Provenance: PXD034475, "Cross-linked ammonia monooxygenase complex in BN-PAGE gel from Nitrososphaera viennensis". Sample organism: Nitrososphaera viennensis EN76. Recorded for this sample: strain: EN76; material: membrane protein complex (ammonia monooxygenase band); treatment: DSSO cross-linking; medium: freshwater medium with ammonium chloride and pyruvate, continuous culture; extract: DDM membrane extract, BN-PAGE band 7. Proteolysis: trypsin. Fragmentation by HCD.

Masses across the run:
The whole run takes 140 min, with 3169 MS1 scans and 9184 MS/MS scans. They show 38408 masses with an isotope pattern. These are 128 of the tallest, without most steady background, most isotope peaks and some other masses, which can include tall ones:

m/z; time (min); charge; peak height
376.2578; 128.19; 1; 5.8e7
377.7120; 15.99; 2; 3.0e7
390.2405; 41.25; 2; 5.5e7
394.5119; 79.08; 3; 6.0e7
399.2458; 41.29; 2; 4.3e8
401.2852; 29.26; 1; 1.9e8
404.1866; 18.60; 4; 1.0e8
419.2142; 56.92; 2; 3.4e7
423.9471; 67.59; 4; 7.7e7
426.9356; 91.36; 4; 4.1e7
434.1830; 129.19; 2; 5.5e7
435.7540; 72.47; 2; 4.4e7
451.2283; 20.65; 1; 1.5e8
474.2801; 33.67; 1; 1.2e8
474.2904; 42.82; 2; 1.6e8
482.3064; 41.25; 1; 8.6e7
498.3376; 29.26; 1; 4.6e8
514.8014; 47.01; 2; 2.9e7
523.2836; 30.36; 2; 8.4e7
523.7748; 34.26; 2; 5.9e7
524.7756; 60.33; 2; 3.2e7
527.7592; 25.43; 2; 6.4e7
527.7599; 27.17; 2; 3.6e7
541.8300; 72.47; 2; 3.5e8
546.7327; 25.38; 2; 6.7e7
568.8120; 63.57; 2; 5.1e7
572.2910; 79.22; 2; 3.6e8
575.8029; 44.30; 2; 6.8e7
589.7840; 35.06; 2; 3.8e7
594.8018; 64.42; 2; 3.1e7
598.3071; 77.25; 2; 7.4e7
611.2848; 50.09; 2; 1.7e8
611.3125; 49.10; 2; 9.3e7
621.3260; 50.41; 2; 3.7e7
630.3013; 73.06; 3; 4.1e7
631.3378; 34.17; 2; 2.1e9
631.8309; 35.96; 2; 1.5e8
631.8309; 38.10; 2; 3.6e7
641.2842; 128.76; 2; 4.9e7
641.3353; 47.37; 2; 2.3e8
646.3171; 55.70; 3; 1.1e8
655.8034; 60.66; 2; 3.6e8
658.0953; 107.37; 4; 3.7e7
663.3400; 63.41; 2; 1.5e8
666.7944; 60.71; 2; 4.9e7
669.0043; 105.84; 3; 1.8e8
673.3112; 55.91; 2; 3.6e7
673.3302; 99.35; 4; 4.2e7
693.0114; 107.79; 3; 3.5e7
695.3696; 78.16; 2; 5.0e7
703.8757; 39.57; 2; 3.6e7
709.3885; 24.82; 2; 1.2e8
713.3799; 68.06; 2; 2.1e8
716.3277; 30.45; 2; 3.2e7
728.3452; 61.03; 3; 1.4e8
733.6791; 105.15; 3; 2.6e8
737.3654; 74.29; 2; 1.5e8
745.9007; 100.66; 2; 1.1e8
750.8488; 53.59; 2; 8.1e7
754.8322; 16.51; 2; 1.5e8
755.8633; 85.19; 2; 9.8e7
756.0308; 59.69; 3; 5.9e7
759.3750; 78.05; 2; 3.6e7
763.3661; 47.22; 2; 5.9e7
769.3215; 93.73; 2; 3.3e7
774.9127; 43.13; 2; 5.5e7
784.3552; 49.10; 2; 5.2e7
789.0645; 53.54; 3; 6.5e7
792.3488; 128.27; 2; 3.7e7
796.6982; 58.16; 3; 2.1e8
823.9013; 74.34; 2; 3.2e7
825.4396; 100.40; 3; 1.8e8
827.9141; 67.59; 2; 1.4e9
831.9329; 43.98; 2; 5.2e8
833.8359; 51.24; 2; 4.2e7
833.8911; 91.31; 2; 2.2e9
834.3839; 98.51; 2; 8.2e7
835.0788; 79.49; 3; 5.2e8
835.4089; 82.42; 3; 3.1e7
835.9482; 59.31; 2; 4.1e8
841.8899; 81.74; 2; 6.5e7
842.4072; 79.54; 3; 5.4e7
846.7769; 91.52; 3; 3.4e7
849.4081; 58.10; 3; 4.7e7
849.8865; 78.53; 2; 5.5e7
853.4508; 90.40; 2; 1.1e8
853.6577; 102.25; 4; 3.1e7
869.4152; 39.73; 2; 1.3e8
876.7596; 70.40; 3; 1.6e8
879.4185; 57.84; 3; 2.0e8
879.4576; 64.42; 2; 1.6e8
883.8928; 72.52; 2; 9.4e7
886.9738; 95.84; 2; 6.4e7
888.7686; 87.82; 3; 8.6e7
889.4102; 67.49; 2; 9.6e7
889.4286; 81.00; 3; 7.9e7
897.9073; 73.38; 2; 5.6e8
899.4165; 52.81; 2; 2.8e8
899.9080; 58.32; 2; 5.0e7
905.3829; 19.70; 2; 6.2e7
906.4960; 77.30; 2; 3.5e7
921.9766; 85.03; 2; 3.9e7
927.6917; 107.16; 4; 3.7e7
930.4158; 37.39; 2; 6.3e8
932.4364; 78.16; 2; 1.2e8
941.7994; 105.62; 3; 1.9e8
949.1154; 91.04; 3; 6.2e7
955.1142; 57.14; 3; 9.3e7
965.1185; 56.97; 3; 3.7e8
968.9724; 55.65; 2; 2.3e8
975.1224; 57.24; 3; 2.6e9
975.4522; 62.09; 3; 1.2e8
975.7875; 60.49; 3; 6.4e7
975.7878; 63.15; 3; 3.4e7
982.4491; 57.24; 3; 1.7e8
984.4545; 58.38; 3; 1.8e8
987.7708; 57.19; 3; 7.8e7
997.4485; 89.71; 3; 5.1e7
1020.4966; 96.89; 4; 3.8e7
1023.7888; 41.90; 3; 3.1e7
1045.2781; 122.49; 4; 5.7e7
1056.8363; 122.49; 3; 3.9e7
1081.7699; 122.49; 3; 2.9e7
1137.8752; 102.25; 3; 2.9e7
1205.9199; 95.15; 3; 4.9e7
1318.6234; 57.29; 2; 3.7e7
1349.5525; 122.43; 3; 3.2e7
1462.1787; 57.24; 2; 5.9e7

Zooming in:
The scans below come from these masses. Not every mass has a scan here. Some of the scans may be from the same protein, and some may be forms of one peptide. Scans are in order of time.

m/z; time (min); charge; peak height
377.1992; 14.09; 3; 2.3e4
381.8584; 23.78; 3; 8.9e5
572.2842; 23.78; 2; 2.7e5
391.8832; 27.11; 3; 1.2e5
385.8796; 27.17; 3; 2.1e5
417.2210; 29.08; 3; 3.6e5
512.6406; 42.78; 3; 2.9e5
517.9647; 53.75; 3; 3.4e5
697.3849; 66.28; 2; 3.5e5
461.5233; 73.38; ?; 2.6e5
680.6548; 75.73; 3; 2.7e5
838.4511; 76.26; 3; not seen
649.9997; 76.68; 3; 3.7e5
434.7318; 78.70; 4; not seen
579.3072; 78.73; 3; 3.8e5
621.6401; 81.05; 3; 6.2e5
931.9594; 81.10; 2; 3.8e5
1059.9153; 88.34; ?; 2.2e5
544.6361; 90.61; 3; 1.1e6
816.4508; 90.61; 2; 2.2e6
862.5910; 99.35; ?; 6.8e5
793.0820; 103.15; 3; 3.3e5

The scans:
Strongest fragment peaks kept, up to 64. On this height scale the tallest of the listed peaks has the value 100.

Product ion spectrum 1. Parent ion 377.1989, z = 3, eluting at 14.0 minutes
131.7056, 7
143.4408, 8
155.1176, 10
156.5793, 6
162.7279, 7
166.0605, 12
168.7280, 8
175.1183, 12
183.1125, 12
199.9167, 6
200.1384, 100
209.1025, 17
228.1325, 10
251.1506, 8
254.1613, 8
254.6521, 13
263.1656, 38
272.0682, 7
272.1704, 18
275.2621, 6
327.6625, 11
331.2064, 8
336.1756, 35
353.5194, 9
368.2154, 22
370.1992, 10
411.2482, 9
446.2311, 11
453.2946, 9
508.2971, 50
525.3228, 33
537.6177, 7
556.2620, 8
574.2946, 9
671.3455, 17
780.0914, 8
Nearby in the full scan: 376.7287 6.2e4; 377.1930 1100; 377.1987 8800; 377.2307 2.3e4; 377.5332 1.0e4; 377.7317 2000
Fragment ions: 336.1756 [y6²⁺], 671.3455 [y6], 209.1025 [b2], 175.1183 [y1], 446.2311 [y4], 327.6625 [y6-NH3²⁺], 353.5194 [y9³⁺], 574.2946 [y5], 331.2064 [y3]
Proposed peptide: AHIHPQDVGR
Assignment confidence: 0.99
Close rivals: none found

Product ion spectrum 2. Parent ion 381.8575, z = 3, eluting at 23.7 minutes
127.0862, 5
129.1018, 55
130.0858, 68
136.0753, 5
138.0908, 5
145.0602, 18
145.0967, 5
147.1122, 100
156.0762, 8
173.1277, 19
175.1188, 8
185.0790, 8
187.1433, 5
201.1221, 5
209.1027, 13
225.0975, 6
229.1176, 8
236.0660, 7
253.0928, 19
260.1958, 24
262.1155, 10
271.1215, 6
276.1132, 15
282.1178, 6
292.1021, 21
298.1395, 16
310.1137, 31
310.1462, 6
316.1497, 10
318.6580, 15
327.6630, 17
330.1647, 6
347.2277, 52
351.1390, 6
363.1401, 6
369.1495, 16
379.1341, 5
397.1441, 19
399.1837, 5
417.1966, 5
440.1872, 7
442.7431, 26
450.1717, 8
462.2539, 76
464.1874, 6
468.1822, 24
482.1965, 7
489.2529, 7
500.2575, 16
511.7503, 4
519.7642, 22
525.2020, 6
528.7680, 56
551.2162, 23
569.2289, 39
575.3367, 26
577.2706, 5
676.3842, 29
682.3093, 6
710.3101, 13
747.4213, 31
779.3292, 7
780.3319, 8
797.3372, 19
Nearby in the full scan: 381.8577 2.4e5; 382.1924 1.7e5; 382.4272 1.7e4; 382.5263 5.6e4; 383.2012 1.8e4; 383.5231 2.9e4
Fragment ions: 147.1122 [y1], 462.2539 [y4], 130.0858 [y1-NH3], 528.7680 [y10²⁺], 129.1018 [y1-H2O], 347.2277 [y3], 569.2289 [b6], 747.4213 [y7], 310.1137 [internal-GDH], 676.3842 [y6], 575.3367 [y5], 442.7431 [y8²⁺], 260.1958 [y2], 468.1822 [b5], 551.2162 [b6-H2O], 519.7642 [y10-H2O²⁺], 173.1277 [internal-SI-CO], 253.0928 [internal-DH], 797.3372 [b8], 397.1441 [b4], 145.0602 [b2], 500.2575 [y9²⁺], 298.1395 [internal-LDS-H2O], 369.1495 [a4], 276.1132 [b6-H2O²⁺], 209.1027 [internal-HA], 316.1497 [internal-LDS], 229.1176 [internal-LD], 450.1717 [b5-H2O], 440.1872 [a5], 779.3292 [b8-H2O], 225.0975 [internal-DH-CO], 682.3093 [b7], 330.1647 [internal-TLD], 201.1221 [internal-SI], 417.1966 [internal-TLDS], 379.1341 [b4-H2O]
Proposed peptide: SGDHATLDSIK
Assignment confidence: 0.99
Close rivals: none found

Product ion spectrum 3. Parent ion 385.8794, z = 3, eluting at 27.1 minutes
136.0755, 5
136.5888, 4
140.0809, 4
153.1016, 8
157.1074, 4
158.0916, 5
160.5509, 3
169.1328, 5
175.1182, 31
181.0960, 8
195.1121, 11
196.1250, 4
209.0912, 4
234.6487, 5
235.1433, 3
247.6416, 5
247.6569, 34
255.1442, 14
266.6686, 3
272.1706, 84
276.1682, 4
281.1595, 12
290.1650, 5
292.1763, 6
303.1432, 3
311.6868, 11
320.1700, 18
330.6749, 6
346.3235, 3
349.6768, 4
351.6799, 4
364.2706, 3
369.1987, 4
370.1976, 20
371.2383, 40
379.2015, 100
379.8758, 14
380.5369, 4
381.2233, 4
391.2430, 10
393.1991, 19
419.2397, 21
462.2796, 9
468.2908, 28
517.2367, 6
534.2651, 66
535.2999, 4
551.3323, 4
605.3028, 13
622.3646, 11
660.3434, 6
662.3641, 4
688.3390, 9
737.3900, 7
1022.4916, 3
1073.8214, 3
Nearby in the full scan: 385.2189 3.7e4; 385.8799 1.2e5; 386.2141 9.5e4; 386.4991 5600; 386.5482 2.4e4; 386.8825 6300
Fragment ions: 272.1706 [y2], 534.2651 [b4], 371.2383 [y3], 175.1182 [y1], 468.2908 [y4], 419.2397 [b3], 393.1991 [b7²⁺], 320.1700 [b2], 379.8758 [p-H2O³⁺], 255.1442 [y2-NH3], 605.3028 [b5], 311.6868 [y6²⁺], 622.3646 [y6], 391.2430 [a3], 688.3390 [b6], 181.0960 [internal-T(-h2o)P], 153.1016 [internal-T(-h2o)P-CO], 737.3900 [y7], 660.3434 [a6], 292.1763 [a2], 517.2367 [b4-NH3], 234.6487 [y4²⁺], 158.0916 [y1-NH3], 136.0755 [imm Y], 157.1074 [y1-H2O], 276.1682 [y5²⁺], 551.3323 [y5], 369.1987 [y7²⁺], 136.5888 [y2²⁺], 303.1432 [b2-NH3]
Proposed peptide: RYVDAT(-h2o)PVPR
Assignment confidence: 0.90
Close rivals: none found

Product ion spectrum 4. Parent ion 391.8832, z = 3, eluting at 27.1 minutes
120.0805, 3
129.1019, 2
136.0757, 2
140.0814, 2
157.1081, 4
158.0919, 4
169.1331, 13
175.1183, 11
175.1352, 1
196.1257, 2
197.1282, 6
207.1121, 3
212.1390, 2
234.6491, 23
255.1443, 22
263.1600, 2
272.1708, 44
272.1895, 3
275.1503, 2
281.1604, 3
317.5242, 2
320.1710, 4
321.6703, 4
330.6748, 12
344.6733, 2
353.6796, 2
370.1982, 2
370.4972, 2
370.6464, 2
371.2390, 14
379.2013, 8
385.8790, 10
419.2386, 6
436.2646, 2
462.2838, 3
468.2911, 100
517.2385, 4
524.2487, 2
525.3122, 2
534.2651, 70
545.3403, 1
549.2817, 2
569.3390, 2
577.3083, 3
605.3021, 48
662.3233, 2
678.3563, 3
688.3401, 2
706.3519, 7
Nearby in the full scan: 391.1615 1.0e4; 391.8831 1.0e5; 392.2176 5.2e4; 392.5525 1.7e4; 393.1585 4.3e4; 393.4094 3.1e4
Relative to scan 3, the neutral mass is about 18.01 Da heavier. Shared peaks include that scan's b3, b4, b5, y1, y2, y3, y4 and y4²⁺. Shifted by that mass: scan 3's b6 to 706.3519, y5 to 569.3390.
Fragment ions: 468.2911 [y4], 534.2651 [b4], 605.3021 [b5], 272.1708 [y2], 234.6491 [y4²⁺], 255.1443 [y2-NH3], 371.2390 [y3], 169.1331 [internal-PV-CO], 175.1183 [y1], 385.8790 [p-H2O³⁺], 706.3519 [b6], 419.2386 [b3], 197.1282 [internal-PV], 320.1710 [b2], 158.0919 [y1-NH3], 517.2385 [b4-NH3], 157.1081 [y1-H2O], 678.3563 [a6], 577.3083 [a5], 353.6796 [b6²⁺], 569.3390 [y5], 136.0757 [imm Y], 688.3401 [b6-H2O], 344.6733 [b6-H2O²⁺]
Proposed peptide: RYVDATPVPR
Assignment confidence: 0.99
Close rivals: none found

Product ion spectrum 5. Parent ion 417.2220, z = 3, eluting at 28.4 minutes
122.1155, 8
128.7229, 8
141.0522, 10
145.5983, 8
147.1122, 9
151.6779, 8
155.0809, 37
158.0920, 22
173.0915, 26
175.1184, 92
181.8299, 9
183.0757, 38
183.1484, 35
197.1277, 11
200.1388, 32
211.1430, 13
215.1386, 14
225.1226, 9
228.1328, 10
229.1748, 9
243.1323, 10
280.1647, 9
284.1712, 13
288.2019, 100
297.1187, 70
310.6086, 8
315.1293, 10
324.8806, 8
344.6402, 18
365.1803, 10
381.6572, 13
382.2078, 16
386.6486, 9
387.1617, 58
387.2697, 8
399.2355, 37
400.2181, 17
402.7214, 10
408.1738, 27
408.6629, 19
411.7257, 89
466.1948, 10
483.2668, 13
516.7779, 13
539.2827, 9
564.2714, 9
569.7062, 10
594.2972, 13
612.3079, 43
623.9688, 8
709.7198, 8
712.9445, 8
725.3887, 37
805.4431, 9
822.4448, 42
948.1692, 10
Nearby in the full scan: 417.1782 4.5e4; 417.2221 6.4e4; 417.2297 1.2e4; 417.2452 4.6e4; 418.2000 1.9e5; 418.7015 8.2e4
Fragment ions: 411.7257 [y7²⁺], 297.1187 [b3-H2O], 612.3079 [y5], 822.4448 [y7], 183.0757 [b2-H2O], 725.3887 [y6], 173.0915 [a2], 284.1712 [y2], 483.2668 [y4], 516.7779 [y9-NH3²⁺], 594.2972 [y5-H2O], 402.7214 [y7-H2O²⁺], 315.1293 [b3], 147.1122 [y1], 539.2827 [internal-PLEQA]
Proposed peptide: EANLPLEQAHK
Assignment confidence: 0.99
Close rivals: none found

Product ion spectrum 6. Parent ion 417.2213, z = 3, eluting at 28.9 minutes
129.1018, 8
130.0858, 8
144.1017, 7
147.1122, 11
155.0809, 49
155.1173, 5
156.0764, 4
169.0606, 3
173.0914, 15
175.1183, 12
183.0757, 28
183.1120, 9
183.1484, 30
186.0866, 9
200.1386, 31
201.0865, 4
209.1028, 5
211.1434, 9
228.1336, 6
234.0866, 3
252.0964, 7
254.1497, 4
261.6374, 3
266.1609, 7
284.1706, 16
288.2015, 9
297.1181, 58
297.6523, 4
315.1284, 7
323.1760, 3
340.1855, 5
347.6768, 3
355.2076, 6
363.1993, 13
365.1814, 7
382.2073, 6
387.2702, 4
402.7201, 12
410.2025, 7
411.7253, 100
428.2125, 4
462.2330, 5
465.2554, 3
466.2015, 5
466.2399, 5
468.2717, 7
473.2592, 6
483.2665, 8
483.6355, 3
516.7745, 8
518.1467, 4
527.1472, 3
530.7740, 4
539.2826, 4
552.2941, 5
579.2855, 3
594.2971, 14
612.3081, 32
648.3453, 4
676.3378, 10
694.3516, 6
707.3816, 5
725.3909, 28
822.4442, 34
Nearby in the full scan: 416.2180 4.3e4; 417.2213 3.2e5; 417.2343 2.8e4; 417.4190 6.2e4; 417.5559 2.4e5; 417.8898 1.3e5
The same precursor as scan 5. The peaks in common include scan 5's b3, y1, y2, y4, y5, y6, y7 and y7²⁺.
Fragment ions: 411.7253 [y7²⁺], 297.1181 [b3-H2O], 822.4442 [y7], 612.3081 [y5], 200.1386 [internal-NL-CO], 183.1484 [internal-LP-CO], 725.3909 [y6], 183.0757 [b2-H2O], 284.1706 [y2], 173.0914 [a2], 594.2971 [y5-H2O], 363.1993 [y6²⁺], 402.7201 [y7-H2O²⁺], 147.1122 [y1], 676.3378 [internal-PLEQAH], 211.1434 [internal-LP], 186.0866 [internal-AN], 516.7745 [y9-NH3²⁺], 483.2665 [y4], 129.1018 [y1-H2O], 130.0858 [y1-NH3], 315.1284 [b3], 468.2717 [y8²⁺], 410.2025 [b4-H2O], 266.1609 [y2-H2O], 228.1336 [internal-NL], 355.2076 [y3], 340.1855 [internal-PLE], 466.2399 [y4-NH3], 707.3816 [y6-H2O], 209.1028 [internal-AH], 466.2015 [internal-EQAH], 552.2941 [y10-NH3²⁺], 539.2826 [internal-PLEQA], 428.2125 [b4], 297.6523 [y5-H2O²⁺], 201.0865 [b2], 465.2554 [y4-H2O]
Proposed peptide: EANLPLEQAHK
Assignment confidence: 0.99
Close rivals: none found

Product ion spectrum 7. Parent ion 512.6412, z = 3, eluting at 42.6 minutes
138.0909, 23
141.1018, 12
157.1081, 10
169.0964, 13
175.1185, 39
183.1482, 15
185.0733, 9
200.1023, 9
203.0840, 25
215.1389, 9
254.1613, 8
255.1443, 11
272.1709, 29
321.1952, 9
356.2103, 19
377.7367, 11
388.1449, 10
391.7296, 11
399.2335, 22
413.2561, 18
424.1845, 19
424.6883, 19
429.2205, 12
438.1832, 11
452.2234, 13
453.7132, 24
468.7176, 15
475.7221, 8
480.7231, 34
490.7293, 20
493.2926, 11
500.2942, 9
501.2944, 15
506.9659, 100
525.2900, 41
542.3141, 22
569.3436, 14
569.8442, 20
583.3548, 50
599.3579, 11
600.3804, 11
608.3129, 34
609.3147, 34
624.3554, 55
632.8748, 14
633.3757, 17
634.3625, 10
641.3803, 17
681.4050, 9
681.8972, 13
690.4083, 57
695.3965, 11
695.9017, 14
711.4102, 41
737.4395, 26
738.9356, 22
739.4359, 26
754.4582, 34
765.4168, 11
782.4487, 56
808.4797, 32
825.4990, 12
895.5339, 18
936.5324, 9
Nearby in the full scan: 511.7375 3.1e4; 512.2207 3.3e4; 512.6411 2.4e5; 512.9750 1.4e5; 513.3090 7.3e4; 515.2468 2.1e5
Fragment ions: 506.9659 [p-NH3³⁺], 690.4083 [y12²⁺], 782.4487 [b7], 624.3554 [y5-NH3], 583.3548 [b5], 525.2900 [y4-NH3], 711.4102 [b6], 175.1185 [y1], 754.4582 [a7], 808.4797 [y7-NH3], 272.1709 [y2], 737.4395 [y6-NH3], 542.3141 [y4], 399.2335 [b3], 569.8442 [y10²⁺ M+1], 356.2103 [b6²⁺], 413.2561 [y7²⁺], 895.5339 [b8], 633.3757 [b11²⁺ M+1], 641.3803 [y5], 569.3436 [y10²⁺], 632.8748 [b11²⁺], 681.8972 [y12-NH3²⁺], 825.4990 [y7], 765.4168 [b7-NH3], 255.1443 [y2-NH3], 377.7367 [y6²⁺], 391.7296 [b7²⁺], 157.1081 [y1-H2O], 936.5324 [y8-NH3], 321.1952 [y5²⁺], 200.1023 [internal-AQ], 681.4050 [b12²⁺], 254.1613 [y2-H2O]
Proposed peptide: RLEIAQALVNRPR
Assignment confidence: 0.99
Close rivals: none found

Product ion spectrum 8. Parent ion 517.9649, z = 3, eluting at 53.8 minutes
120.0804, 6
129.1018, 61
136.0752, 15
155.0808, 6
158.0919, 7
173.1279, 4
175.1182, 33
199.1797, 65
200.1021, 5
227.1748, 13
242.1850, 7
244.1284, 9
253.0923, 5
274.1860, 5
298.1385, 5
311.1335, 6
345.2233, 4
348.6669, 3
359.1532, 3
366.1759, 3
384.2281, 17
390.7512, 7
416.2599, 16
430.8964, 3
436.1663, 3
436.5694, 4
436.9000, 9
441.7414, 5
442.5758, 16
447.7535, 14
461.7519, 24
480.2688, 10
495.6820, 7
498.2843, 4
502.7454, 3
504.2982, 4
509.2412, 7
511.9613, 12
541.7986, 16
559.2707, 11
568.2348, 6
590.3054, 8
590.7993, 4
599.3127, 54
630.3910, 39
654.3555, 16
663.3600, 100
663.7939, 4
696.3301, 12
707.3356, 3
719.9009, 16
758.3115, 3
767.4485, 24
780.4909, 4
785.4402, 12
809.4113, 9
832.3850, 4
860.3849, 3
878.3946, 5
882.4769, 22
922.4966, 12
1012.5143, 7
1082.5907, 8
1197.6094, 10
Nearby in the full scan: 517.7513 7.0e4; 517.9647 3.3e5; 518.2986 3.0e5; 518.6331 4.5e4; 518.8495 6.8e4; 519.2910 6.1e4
Fragment ions: 663.3600 [y12²⁺], 199.1797 [a2], 599.3127 [y11²⁺], 630.3910 [y6], 175.1182 [y1], 767.4485 [y7], 461.7519 [b8²⁺], 882.4769 [y8], 384.2281 [y7²⁺], 541.7986 [y10²⁺], 442.5758 [y12³⁺], 416.2599 [y4], 654.3555 [y12-H2O²⁺], 719.9009 [y13²⁺], 227.1748 [b2], 511.9613 [p-H2O³⁺], 785.4402 [b7], 922.4966 [b8], 480.2688 [y13³⁺], 1197.6094 [y11], 244.1284 [internal-KD], 1082.5907 [y10], 590.3054 [y11-H2O²⁺], 242.1850 [internal-LK], 158.0919 [y1-NH3], 253.0923 [internal-DH], 441.7414 [y8²⁺], 274.1860 [y2], 498.2843 [y9²⁺], 345.2233 [y3], 590.7993 [y11-NH3²⁺], 366.1759 [internal-LDH]
Proposed peptide: LLKDSLDHITAAVR
Assignment confidence: 0.99
Close rivals: none found

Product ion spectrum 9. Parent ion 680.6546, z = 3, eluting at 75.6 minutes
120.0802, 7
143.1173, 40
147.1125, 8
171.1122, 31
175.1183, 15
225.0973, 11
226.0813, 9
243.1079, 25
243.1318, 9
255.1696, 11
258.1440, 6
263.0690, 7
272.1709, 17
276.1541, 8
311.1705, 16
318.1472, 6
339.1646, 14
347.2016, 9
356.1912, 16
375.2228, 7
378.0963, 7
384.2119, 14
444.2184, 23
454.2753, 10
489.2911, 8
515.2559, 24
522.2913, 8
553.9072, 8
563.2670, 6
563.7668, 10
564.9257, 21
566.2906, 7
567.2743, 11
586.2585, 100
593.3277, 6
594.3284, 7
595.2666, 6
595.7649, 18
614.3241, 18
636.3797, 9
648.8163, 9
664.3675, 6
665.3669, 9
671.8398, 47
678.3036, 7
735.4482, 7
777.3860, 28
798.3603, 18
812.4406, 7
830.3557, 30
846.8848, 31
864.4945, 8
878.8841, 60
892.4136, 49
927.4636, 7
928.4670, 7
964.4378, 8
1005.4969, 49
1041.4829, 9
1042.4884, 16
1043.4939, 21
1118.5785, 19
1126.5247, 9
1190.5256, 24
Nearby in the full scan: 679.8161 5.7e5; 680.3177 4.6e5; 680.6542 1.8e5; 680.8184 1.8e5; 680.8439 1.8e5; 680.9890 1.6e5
Fragment ions: 586.2585 [y16³⁺], 878.8841 [y16²⁺], 143.1173 [a2], 171.1122 [b2], 846.8848 [y16-CH4SO²⁺], 830.3557 [y15²⁺], 444.2184 [y4-H2O], 798.3603 [y15-CH4SO²⁺], 175.1183 [y1], 347.2016 [y3], 678.3036 [y6]
Proposed peptide: LGLPPSDISEM(ox)LASEDATR, carrying a sodium ion in place of a proton (+21.982 Da) at an undetermined site
Assignment confidence: 0.40
Close rivals: none found

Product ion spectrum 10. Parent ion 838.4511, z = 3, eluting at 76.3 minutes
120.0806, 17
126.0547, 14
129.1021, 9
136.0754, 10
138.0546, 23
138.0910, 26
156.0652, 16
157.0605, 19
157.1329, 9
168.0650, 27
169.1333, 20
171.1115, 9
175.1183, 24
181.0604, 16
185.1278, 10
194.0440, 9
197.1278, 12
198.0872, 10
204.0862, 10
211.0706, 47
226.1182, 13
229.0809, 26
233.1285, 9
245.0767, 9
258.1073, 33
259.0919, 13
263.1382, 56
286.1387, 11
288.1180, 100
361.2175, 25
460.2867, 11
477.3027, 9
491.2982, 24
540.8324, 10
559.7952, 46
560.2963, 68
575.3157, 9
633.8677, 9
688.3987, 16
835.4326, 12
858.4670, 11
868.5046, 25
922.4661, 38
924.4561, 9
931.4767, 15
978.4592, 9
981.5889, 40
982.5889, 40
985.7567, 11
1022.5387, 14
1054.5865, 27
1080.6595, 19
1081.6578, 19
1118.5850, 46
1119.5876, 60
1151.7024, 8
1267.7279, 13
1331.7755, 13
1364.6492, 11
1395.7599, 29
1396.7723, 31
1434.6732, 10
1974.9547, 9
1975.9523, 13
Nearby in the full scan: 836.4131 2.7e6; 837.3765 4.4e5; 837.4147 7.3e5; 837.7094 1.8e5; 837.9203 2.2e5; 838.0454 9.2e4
Fragment ions: 1119.5876 [y10 M+1], 1118.5850 [y10], 559.7952 [y10²⁺], 981.5889 [b9], 982.5889 [b9 M+1], 922.4661 [y8], 1396.7723 [b13 M+1], 1395.7599 [b13], 1054.5865 [y10-CH4SO], 361.2175 [y3], 868.5046 [b8], 175.1183 [y1], 491.2982 [b9²⁺], 1081.6578 [b10 M+1], 1080.6595 [b10], 688.3987 [y6], 835.4326 [y7], 858.4670 [y8-CH4SO], 460.2867 [y4], 286.1387 [internal-VAD], 185.1278 [b2], 540.8324 [b10²⁺], 575.3157 [y5], 157.1329 [a2], 633.8677 [b12²⁺], 1151.7024 [b11]
Proposed peptide: ALVM(ox)RPALIVADEPVSM(ox)LDVSVR
Assignment confidence: 0.99
Close rivals: none found

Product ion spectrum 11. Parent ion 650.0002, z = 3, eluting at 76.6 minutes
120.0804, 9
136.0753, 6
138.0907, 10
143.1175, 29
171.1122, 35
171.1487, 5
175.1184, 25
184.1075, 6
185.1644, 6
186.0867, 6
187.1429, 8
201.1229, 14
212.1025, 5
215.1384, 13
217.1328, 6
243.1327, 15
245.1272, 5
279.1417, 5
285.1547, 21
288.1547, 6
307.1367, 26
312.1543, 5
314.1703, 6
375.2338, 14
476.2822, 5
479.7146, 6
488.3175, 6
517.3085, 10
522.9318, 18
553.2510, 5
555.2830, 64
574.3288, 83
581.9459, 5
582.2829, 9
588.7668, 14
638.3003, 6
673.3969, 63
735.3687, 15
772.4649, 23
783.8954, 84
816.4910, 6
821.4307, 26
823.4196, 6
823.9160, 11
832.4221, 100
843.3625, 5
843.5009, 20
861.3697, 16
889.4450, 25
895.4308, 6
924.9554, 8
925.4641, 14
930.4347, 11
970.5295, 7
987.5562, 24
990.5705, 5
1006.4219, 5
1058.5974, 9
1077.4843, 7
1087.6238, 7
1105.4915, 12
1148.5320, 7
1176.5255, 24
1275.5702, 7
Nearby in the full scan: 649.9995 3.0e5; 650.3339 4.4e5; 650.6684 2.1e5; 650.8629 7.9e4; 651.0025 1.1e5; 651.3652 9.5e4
Fragment ions: 832.4221 [y16²⁺], 783.8954 [y15²⁺], 574.3288 [y5], 555.2830 [y16³⁺], 673.3969 [y6], 171.1122 [b2], 143.1175 [a2], 175.1184 [y1], 889.4450 [y17²⁺], 1176.5255 [b12], 772.4649 [y7], 285.1547 [b3], 843.5009 [y8], 861.3697 [b9], 735.3687 [y14²⁺], 925.4641 [y18²⁺ M+1], 215.1384 [internal-TL], 1105.4915 [b11], 823.9160 [y16-NH3²⁺], 517.3085 [y4], 120.0804 [imm F], 924.9554 [y18²⁺], 187.1429 [internal-TL-CO], 1148.5320 [a12], 1087.6238 [y10], 186.0867 [internal-AN], 217.1328 [internal-PF-CO], 184.1075 [internal-NP-CO], 823.4196 [y16-H2O²⁺], 990.5705 [y9], 212.1025 [internal-NP], 245.1272 [internal-PF], 843.3625 [b9-H2O]
Proposed peptide: VANPPGDSTPFAVVGQTLR, carrying a sodium ion in place of a proton (+21.982 Da) at an undetermined site
Assignment confidence: 0.90
Close rivals: none found

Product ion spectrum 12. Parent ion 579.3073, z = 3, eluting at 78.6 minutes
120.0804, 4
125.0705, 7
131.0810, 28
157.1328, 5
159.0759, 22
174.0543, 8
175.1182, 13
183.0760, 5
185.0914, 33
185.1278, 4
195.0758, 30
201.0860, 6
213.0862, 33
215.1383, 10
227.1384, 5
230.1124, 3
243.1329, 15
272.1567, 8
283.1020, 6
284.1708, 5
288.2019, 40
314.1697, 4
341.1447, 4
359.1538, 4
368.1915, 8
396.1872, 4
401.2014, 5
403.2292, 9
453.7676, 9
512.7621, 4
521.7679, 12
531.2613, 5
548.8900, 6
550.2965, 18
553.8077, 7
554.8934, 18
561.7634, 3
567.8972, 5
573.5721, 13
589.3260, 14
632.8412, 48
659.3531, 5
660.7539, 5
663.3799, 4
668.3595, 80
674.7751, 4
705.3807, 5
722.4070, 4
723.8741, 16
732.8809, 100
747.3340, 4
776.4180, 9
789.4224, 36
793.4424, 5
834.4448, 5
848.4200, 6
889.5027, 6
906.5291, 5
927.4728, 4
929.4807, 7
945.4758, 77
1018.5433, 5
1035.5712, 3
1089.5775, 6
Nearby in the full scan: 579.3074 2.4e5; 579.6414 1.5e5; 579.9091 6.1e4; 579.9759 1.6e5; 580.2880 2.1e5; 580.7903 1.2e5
Fragment ions: 732.8809 [b14²⁺], 668.3595 [y12²⁺], 632.8412 [y11²⁺], 789.4224 [y14²⁺], 131.0810 [a2], 159.0759 [b2], 550.2965 [y15³⁺], 723.8741 [b14-H2O²⁺], 243.1329 [internal-IE], 589.3260 [y10²⁺], 175.1182 [y1], 215.1383 [internal-IE-CO], 453.7676 [y7²⁺], 776.4180 [y6-NH3], 272.1567 [b3], 553.8077 [y9²⁺], 1089.5775 [y9-NH3], 889.5027 [y7-NH3], 201.0860 [internal-EA], 793.4424 [y6], 157.1328 [internal-AI-CO], 906.5291 [y7], 705.3807 [y5-NH3], 401.2014 [b4], 183.0760 [internal-EA-H2O], 1018.5433 [y8-NH3], 659.3531 [y12-H2O²⁺], 120.0804 [imm F], 722.4070 [y5], 314.1697 [internal-AIE], 359.1538 [internal-EASA], 185.1278 [internal-AI], 1035.5712 [y8], 230.1124 [internal-ASA]
Proposed peptide: SAIEASAAELAFFRPR
Assignment confidence: 0.99
Close rivals: none found

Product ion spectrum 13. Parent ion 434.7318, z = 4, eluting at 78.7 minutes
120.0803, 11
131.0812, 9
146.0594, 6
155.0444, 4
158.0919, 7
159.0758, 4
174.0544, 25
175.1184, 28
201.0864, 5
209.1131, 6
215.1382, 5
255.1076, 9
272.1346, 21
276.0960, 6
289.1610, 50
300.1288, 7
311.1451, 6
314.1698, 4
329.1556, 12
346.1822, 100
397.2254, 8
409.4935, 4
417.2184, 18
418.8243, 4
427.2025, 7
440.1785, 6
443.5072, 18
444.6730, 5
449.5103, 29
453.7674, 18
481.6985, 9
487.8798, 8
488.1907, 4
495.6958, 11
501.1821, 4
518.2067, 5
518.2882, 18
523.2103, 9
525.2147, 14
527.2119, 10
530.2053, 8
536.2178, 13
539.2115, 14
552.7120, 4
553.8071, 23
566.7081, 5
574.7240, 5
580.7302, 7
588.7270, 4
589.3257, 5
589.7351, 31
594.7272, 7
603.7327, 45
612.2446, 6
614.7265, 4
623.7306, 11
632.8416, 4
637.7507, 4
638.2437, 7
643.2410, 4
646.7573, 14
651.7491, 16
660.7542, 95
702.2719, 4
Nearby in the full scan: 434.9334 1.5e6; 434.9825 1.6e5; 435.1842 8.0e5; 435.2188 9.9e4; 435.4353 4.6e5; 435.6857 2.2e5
Same neutral mass as scan 12, in a different charge state and at about the same time. Recurring here: that scan's b2, y1, y7²⁺, y9²⁺, y10²⁺ and y11²⁺.
Fragment ions: 175.1184 [y1], 553.8071 [y9²⁺], 518.2882 [y8²⁺], 453.7674 [y7²⁺], 120.0803 [imm F], 131.0812 [a2], 397.2254 [y6²⁺], 158.0919 [y1-NH3], 589.3257 [y10²⁺], 159.0758 [b2], 632.8416 [y11²⁺]
Proposed peptide: SAIEASAAELAFFRPR
Assignment confidence: 0.99
Close rivals: none found

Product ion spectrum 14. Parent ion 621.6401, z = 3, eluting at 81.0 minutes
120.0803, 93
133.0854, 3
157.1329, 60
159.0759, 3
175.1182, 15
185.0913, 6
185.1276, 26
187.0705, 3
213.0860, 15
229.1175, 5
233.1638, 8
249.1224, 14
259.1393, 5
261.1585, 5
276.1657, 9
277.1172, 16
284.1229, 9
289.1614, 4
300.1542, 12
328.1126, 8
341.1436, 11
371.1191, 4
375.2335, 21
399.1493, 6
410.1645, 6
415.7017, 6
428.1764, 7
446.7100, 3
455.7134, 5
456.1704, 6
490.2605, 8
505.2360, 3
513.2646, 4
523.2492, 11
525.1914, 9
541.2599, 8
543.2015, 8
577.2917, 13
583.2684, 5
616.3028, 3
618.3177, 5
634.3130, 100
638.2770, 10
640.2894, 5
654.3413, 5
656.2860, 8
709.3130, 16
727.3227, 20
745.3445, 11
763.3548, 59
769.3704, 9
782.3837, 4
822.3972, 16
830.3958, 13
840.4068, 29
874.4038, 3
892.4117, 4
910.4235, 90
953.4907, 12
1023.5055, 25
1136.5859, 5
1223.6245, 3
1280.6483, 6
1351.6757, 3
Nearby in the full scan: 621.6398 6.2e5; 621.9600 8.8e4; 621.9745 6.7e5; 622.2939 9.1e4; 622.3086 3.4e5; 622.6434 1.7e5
Fragment ions: 634.3130 [y6], 120.0803 [imm F], 910.4235 [y8], 157.1329 [a2], 763.3548 [y7], 840.4068 [b9], 185.1276 [b2], 1023.5055 [y9], 375.2335 [y3], 727.3227 [b8], 822.3972 [b9-H2O], 709.3130 [b8-H2O], 277.1172 [internal-FE], 213.0860 [internal-DP], 175.1182 [y1], 249.1224 [internal-FE-CO], 577.2917 [y5], 300.1542 [b3], 953.4907 [b10], 745.3445 [y7-H2O], 341.1436 [internal-PDAG], 276.1657 [y2], 284.1229 [internal-PDA], 328.1126 [internal-DPD], 233.1638 [internal-IF-CO], 490.2605 [y4], 541.2599 [internal-PDAGSI], 428.1764 [internal-PDAGS], 399.1493 [internal-DPDA], 185.0913 [internal-DP-CO], 1280.6483 [y12], 583.2684 [b6], 455.7134 [y8²⁺], 1136.5859 [y10], 640.2894 [b7], 261.1585 [internal-IF], 229.1175 [internal-ID], 259.1393 [y2-NH3], 892.4117 [y8-H2O], 782.3837 [y15²⁺], 1223.6245 [y11], 616.3028 [y6-H2O], 1351.6757 [y13], 446.7100 [y8-H2O²⁺], 187.0705 [internal-DA], 159.0759 [internal-DA-CO]
Proposed peptide: AIDPDAGSIIFEGSDVTR
Assignment confidence: 0.99
Close rivals: none found

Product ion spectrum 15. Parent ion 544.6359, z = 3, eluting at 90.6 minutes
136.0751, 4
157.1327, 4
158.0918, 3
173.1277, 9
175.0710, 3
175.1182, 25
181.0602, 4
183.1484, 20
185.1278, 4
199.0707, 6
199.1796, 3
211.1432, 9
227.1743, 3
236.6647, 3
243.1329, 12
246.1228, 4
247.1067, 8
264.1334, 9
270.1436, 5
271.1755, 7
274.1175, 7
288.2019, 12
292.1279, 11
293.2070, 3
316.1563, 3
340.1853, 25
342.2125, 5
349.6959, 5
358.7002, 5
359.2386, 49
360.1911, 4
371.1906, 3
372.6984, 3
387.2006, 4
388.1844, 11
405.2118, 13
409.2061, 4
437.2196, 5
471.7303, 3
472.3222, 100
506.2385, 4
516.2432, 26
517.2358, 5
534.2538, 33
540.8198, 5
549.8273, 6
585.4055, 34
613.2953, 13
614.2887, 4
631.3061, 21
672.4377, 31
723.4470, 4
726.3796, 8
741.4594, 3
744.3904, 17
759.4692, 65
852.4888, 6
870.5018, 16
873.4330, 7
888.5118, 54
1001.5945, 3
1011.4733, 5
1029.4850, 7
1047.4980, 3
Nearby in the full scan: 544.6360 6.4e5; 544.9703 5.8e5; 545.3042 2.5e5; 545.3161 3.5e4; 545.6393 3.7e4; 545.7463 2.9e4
Fragment ions: 472.3222 [y4], 759.4692 [y7], 888.5118 [y8], 359.2386 [y3], 585.4055 [y5], 534.2538 [b4], 672.4377 [y6], 516.2432 [b4-H2O], 175.1182 [y1], 340.1853 [internal-LEP], 631.3061 [b5], 183.1484 [internal-PI-CO], 744.3904 [b6], 870.5018 [y8-H2O], 613.2953 [b5-H2O], 405.2118 [b3], 288.2019 [y2], 243.1329 [internal-LE], 292.1279 [b2], 388.1844 [b3-NH3], 211.1432 [internal-PI], 264.1334 [a2], 726.3796 [b6-H2O], 1029.4850 [b9-H2O], 274.1175 [b2-H2O], 271.1755 [y2-NH3], 873.4330 [b7], 549.8273 [y10²⁺], 342.2125 [y3-NH3], 540.8198 [y10-H2O²⁺], 387.2006 [b3-H2O], 185.1278 [internal-LA], 157.1327 [internal-LA-CO], 136.0751 [imm Y], 1001.5945 [y9], 741.4594 [y7-H2O], 1047.4980 [b9], 227.1743 [internal-IL], 236.6647 [y4²⁺], 199.1796 [internal-IL-CO], 293.2070 [y5²⁺], 158.0918 [y1-NH3], 175.0710 [internal-SS]
Proposed peptide: QYLEPIESSILAIR
Assignment confidence: 0.99
Close rivals: none found

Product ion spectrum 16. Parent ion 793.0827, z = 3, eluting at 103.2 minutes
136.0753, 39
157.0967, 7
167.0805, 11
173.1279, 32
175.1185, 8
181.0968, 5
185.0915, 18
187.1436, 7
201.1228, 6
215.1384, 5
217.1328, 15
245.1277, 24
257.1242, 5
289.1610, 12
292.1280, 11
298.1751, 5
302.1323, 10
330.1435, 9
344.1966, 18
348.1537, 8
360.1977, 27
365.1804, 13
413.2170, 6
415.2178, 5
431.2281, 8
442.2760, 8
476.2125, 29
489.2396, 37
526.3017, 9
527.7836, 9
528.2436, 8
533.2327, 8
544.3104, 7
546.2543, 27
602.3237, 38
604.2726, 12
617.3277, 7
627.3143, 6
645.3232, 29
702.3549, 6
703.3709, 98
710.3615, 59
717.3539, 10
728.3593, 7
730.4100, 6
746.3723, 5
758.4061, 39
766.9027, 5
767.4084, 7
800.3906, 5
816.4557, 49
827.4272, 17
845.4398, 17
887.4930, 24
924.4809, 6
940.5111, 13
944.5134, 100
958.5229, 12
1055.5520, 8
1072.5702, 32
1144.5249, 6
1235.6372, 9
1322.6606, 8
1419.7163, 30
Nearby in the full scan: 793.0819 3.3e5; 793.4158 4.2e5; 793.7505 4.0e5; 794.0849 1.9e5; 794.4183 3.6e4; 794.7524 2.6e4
Fragment ions: 944.5134 [y10], 703.3709 [y7], 710.3615 [y14²⁺], 816.4557 [y8], 136.0753 [imm Y], 602.3237 [y6], 489.2396 [y5], 173.1279 [a2], 1072.5702 [y11], 1419.7163 [y14], 645.3232 [internal-PFVSDV], 476.2125 [internal-PSYQ], 360.1977 [y4], 546.2543 [internal-PFVSD], 887.4930 [y9], 245.1277 [internal-PF], 185.0915 [internal-PS], 344.1966 [internal-PFV], 845.4398 [b8], 827.4272 [b8-H2O], 217.1328 [internal-PF-CO], 940.5111 [b9-H2O], 958.5229 [b9], 289.1610 [y3], 604.2726 [internal-PSYQGA], 292.1280 [internal-YQ], 167.0805 [internal-PS-H2O], 302.1323 [internal-VSD], 1235.6372 [y12], 526.3017 [b5-H2O], 527.7836 [y11-H2O²⁺], 330.1435 [internal-PSY-H2O], 1322.6606 [y13], 533.2327 [internal-PSYQG], 431.2281 [internal-PFVS], 1055.5520 [y11-NH3], 175.1185 [y1], 348.1537 [internal-PSY], 728.3593 [b7-H2O], 187.1436 [internal-IT-CO], 157.0967 [internal-PS-CO], 767.4084 [y15²⁺ M+1], 544.3104 [b5], 201.1228 [b2], 415.2178 [internal-SDVI], 746.3723 [b7], 766.9027 [y15²⁺], 215.1384 [internal-IT], 298.1751 [b3], 257.1242 [internal-QGA]
Proposed peptide: SLPFVSDVIPSYQGAITLEAGGR
Assignment confidence: 0.99
Close rivals: none found

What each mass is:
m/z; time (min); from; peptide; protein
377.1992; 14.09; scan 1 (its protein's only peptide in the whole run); AHIHPQDVGR; hcs (rests on one peptide)
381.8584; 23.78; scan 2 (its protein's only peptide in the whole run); SGDHATLDSIK; Uncharacterized protein (A0A060HKK3) (rests on one peptide)
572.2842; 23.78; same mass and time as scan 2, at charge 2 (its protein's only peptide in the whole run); SGDHATLDSIK; Uncharacterized protein (A0A060HKK3) (rests on one peptide)
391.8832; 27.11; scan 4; RYVDATPVPR; Putative anaerobic ribonucleoside-triphosphate reductase (A0A060HM85)
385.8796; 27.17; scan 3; RYVDAT(-h2o)PVPR; Putative anaerobic ribonucleoside-triphosphate reductase (A0A060HM85)
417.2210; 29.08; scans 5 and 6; EANLPLEQAHK; Putative anaerobic ribonucleoside-triphosphate reductase (A0A060HM85)
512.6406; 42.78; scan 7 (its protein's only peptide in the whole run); RLEIAQALVNRPR; ABC efflux transporter, ATP-binding protein, Drug Exporter-1 (DrugE1) Family (A0A060HRS3) (rests on one peptide)
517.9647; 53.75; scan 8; LLKDSLDHITAAVR; Putative anaerobic ribonucleoside-triphosphate reductase (A0A060HM85)
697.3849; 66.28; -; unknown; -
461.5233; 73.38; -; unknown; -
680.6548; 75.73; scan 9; LGLPPSDISEM(ox)LASEDATR, carrying a sodium ion in place of a proton (+21.982 Da) at an undetermined site (only a guess); Putative anaerobic ribonucleoside-triphosphate reductase (A0A060HM85), if the peptide is right
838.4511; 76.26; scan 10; ALVM(ox)RPALIVADEPVSM(ox)LDVSVR; appF
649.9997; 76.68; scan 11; VANPPGDSTPFAVVGQTLR + a sodium ion in place of a proton (+21.982 Da) (site open); ABC efflux transporter, FtsX-domain permease protein (A0A060HPR4)
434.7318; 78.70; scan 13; SAIEASAAELAFFRPR; Putative anaerobic ribonucleoside-triphosphate reductase (A0A060HM85)
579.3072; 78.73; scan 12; SAIEASAAELAFFRPR; Putative anaerobic ribonucleoside-triphosphate reductase (A0A060HM85)
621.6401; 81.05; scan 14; AIDPDAGSIIFEGSDVTR; appF
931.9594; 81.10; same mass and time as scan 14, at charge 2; AIDPDAGSIIFEGSDVTR; appF
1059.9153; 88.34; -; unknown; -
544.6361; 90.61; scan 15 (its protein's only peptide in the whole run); QYLEPIESSILAIR; DUF3108 domain-containing protein (A0A060HPJ0) (rests on one peptide)
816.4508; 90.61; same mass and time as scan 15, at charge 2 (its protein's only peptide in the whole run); QYLEPIESSILAIR; DUF3108 domain-containing protein (A0A060HPJ0) (rests on one peptide)
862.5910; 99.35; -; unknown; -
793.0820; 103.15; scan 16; SLPFVSDVIPSYQGAITLEAGGR; ABC efflux transporter, FtsX-domain permease protein (A0A060HPR4)

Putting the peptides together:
- Scans 3, 4, 5, 6, 8, 12 and 13: 4 peptides of Putative anaerobic ribonucleoside-triphosphate reductase (NVIE_020280, A0A060HM85). These scans cover residues 147-157, 390-399, 410-423 and 662-677 of its 711 residues. Scan 9 may belong here too.
- Scans 10 and 14: 2 peptides of Peptide/opine/nickel ABC uptake transporter, ATP-binding protein (appF, A0A060HRQ3). These scans cover residues 69-86 and 176-198 of its 279 residues.
- Scans 11 and 16: 2 peptides of ABC efflux transporter, FtsX-domain permease protein (NVIE_028560, A0A060HPR4). These scans cover residues 97-119 and 162-180 of its 416 residues.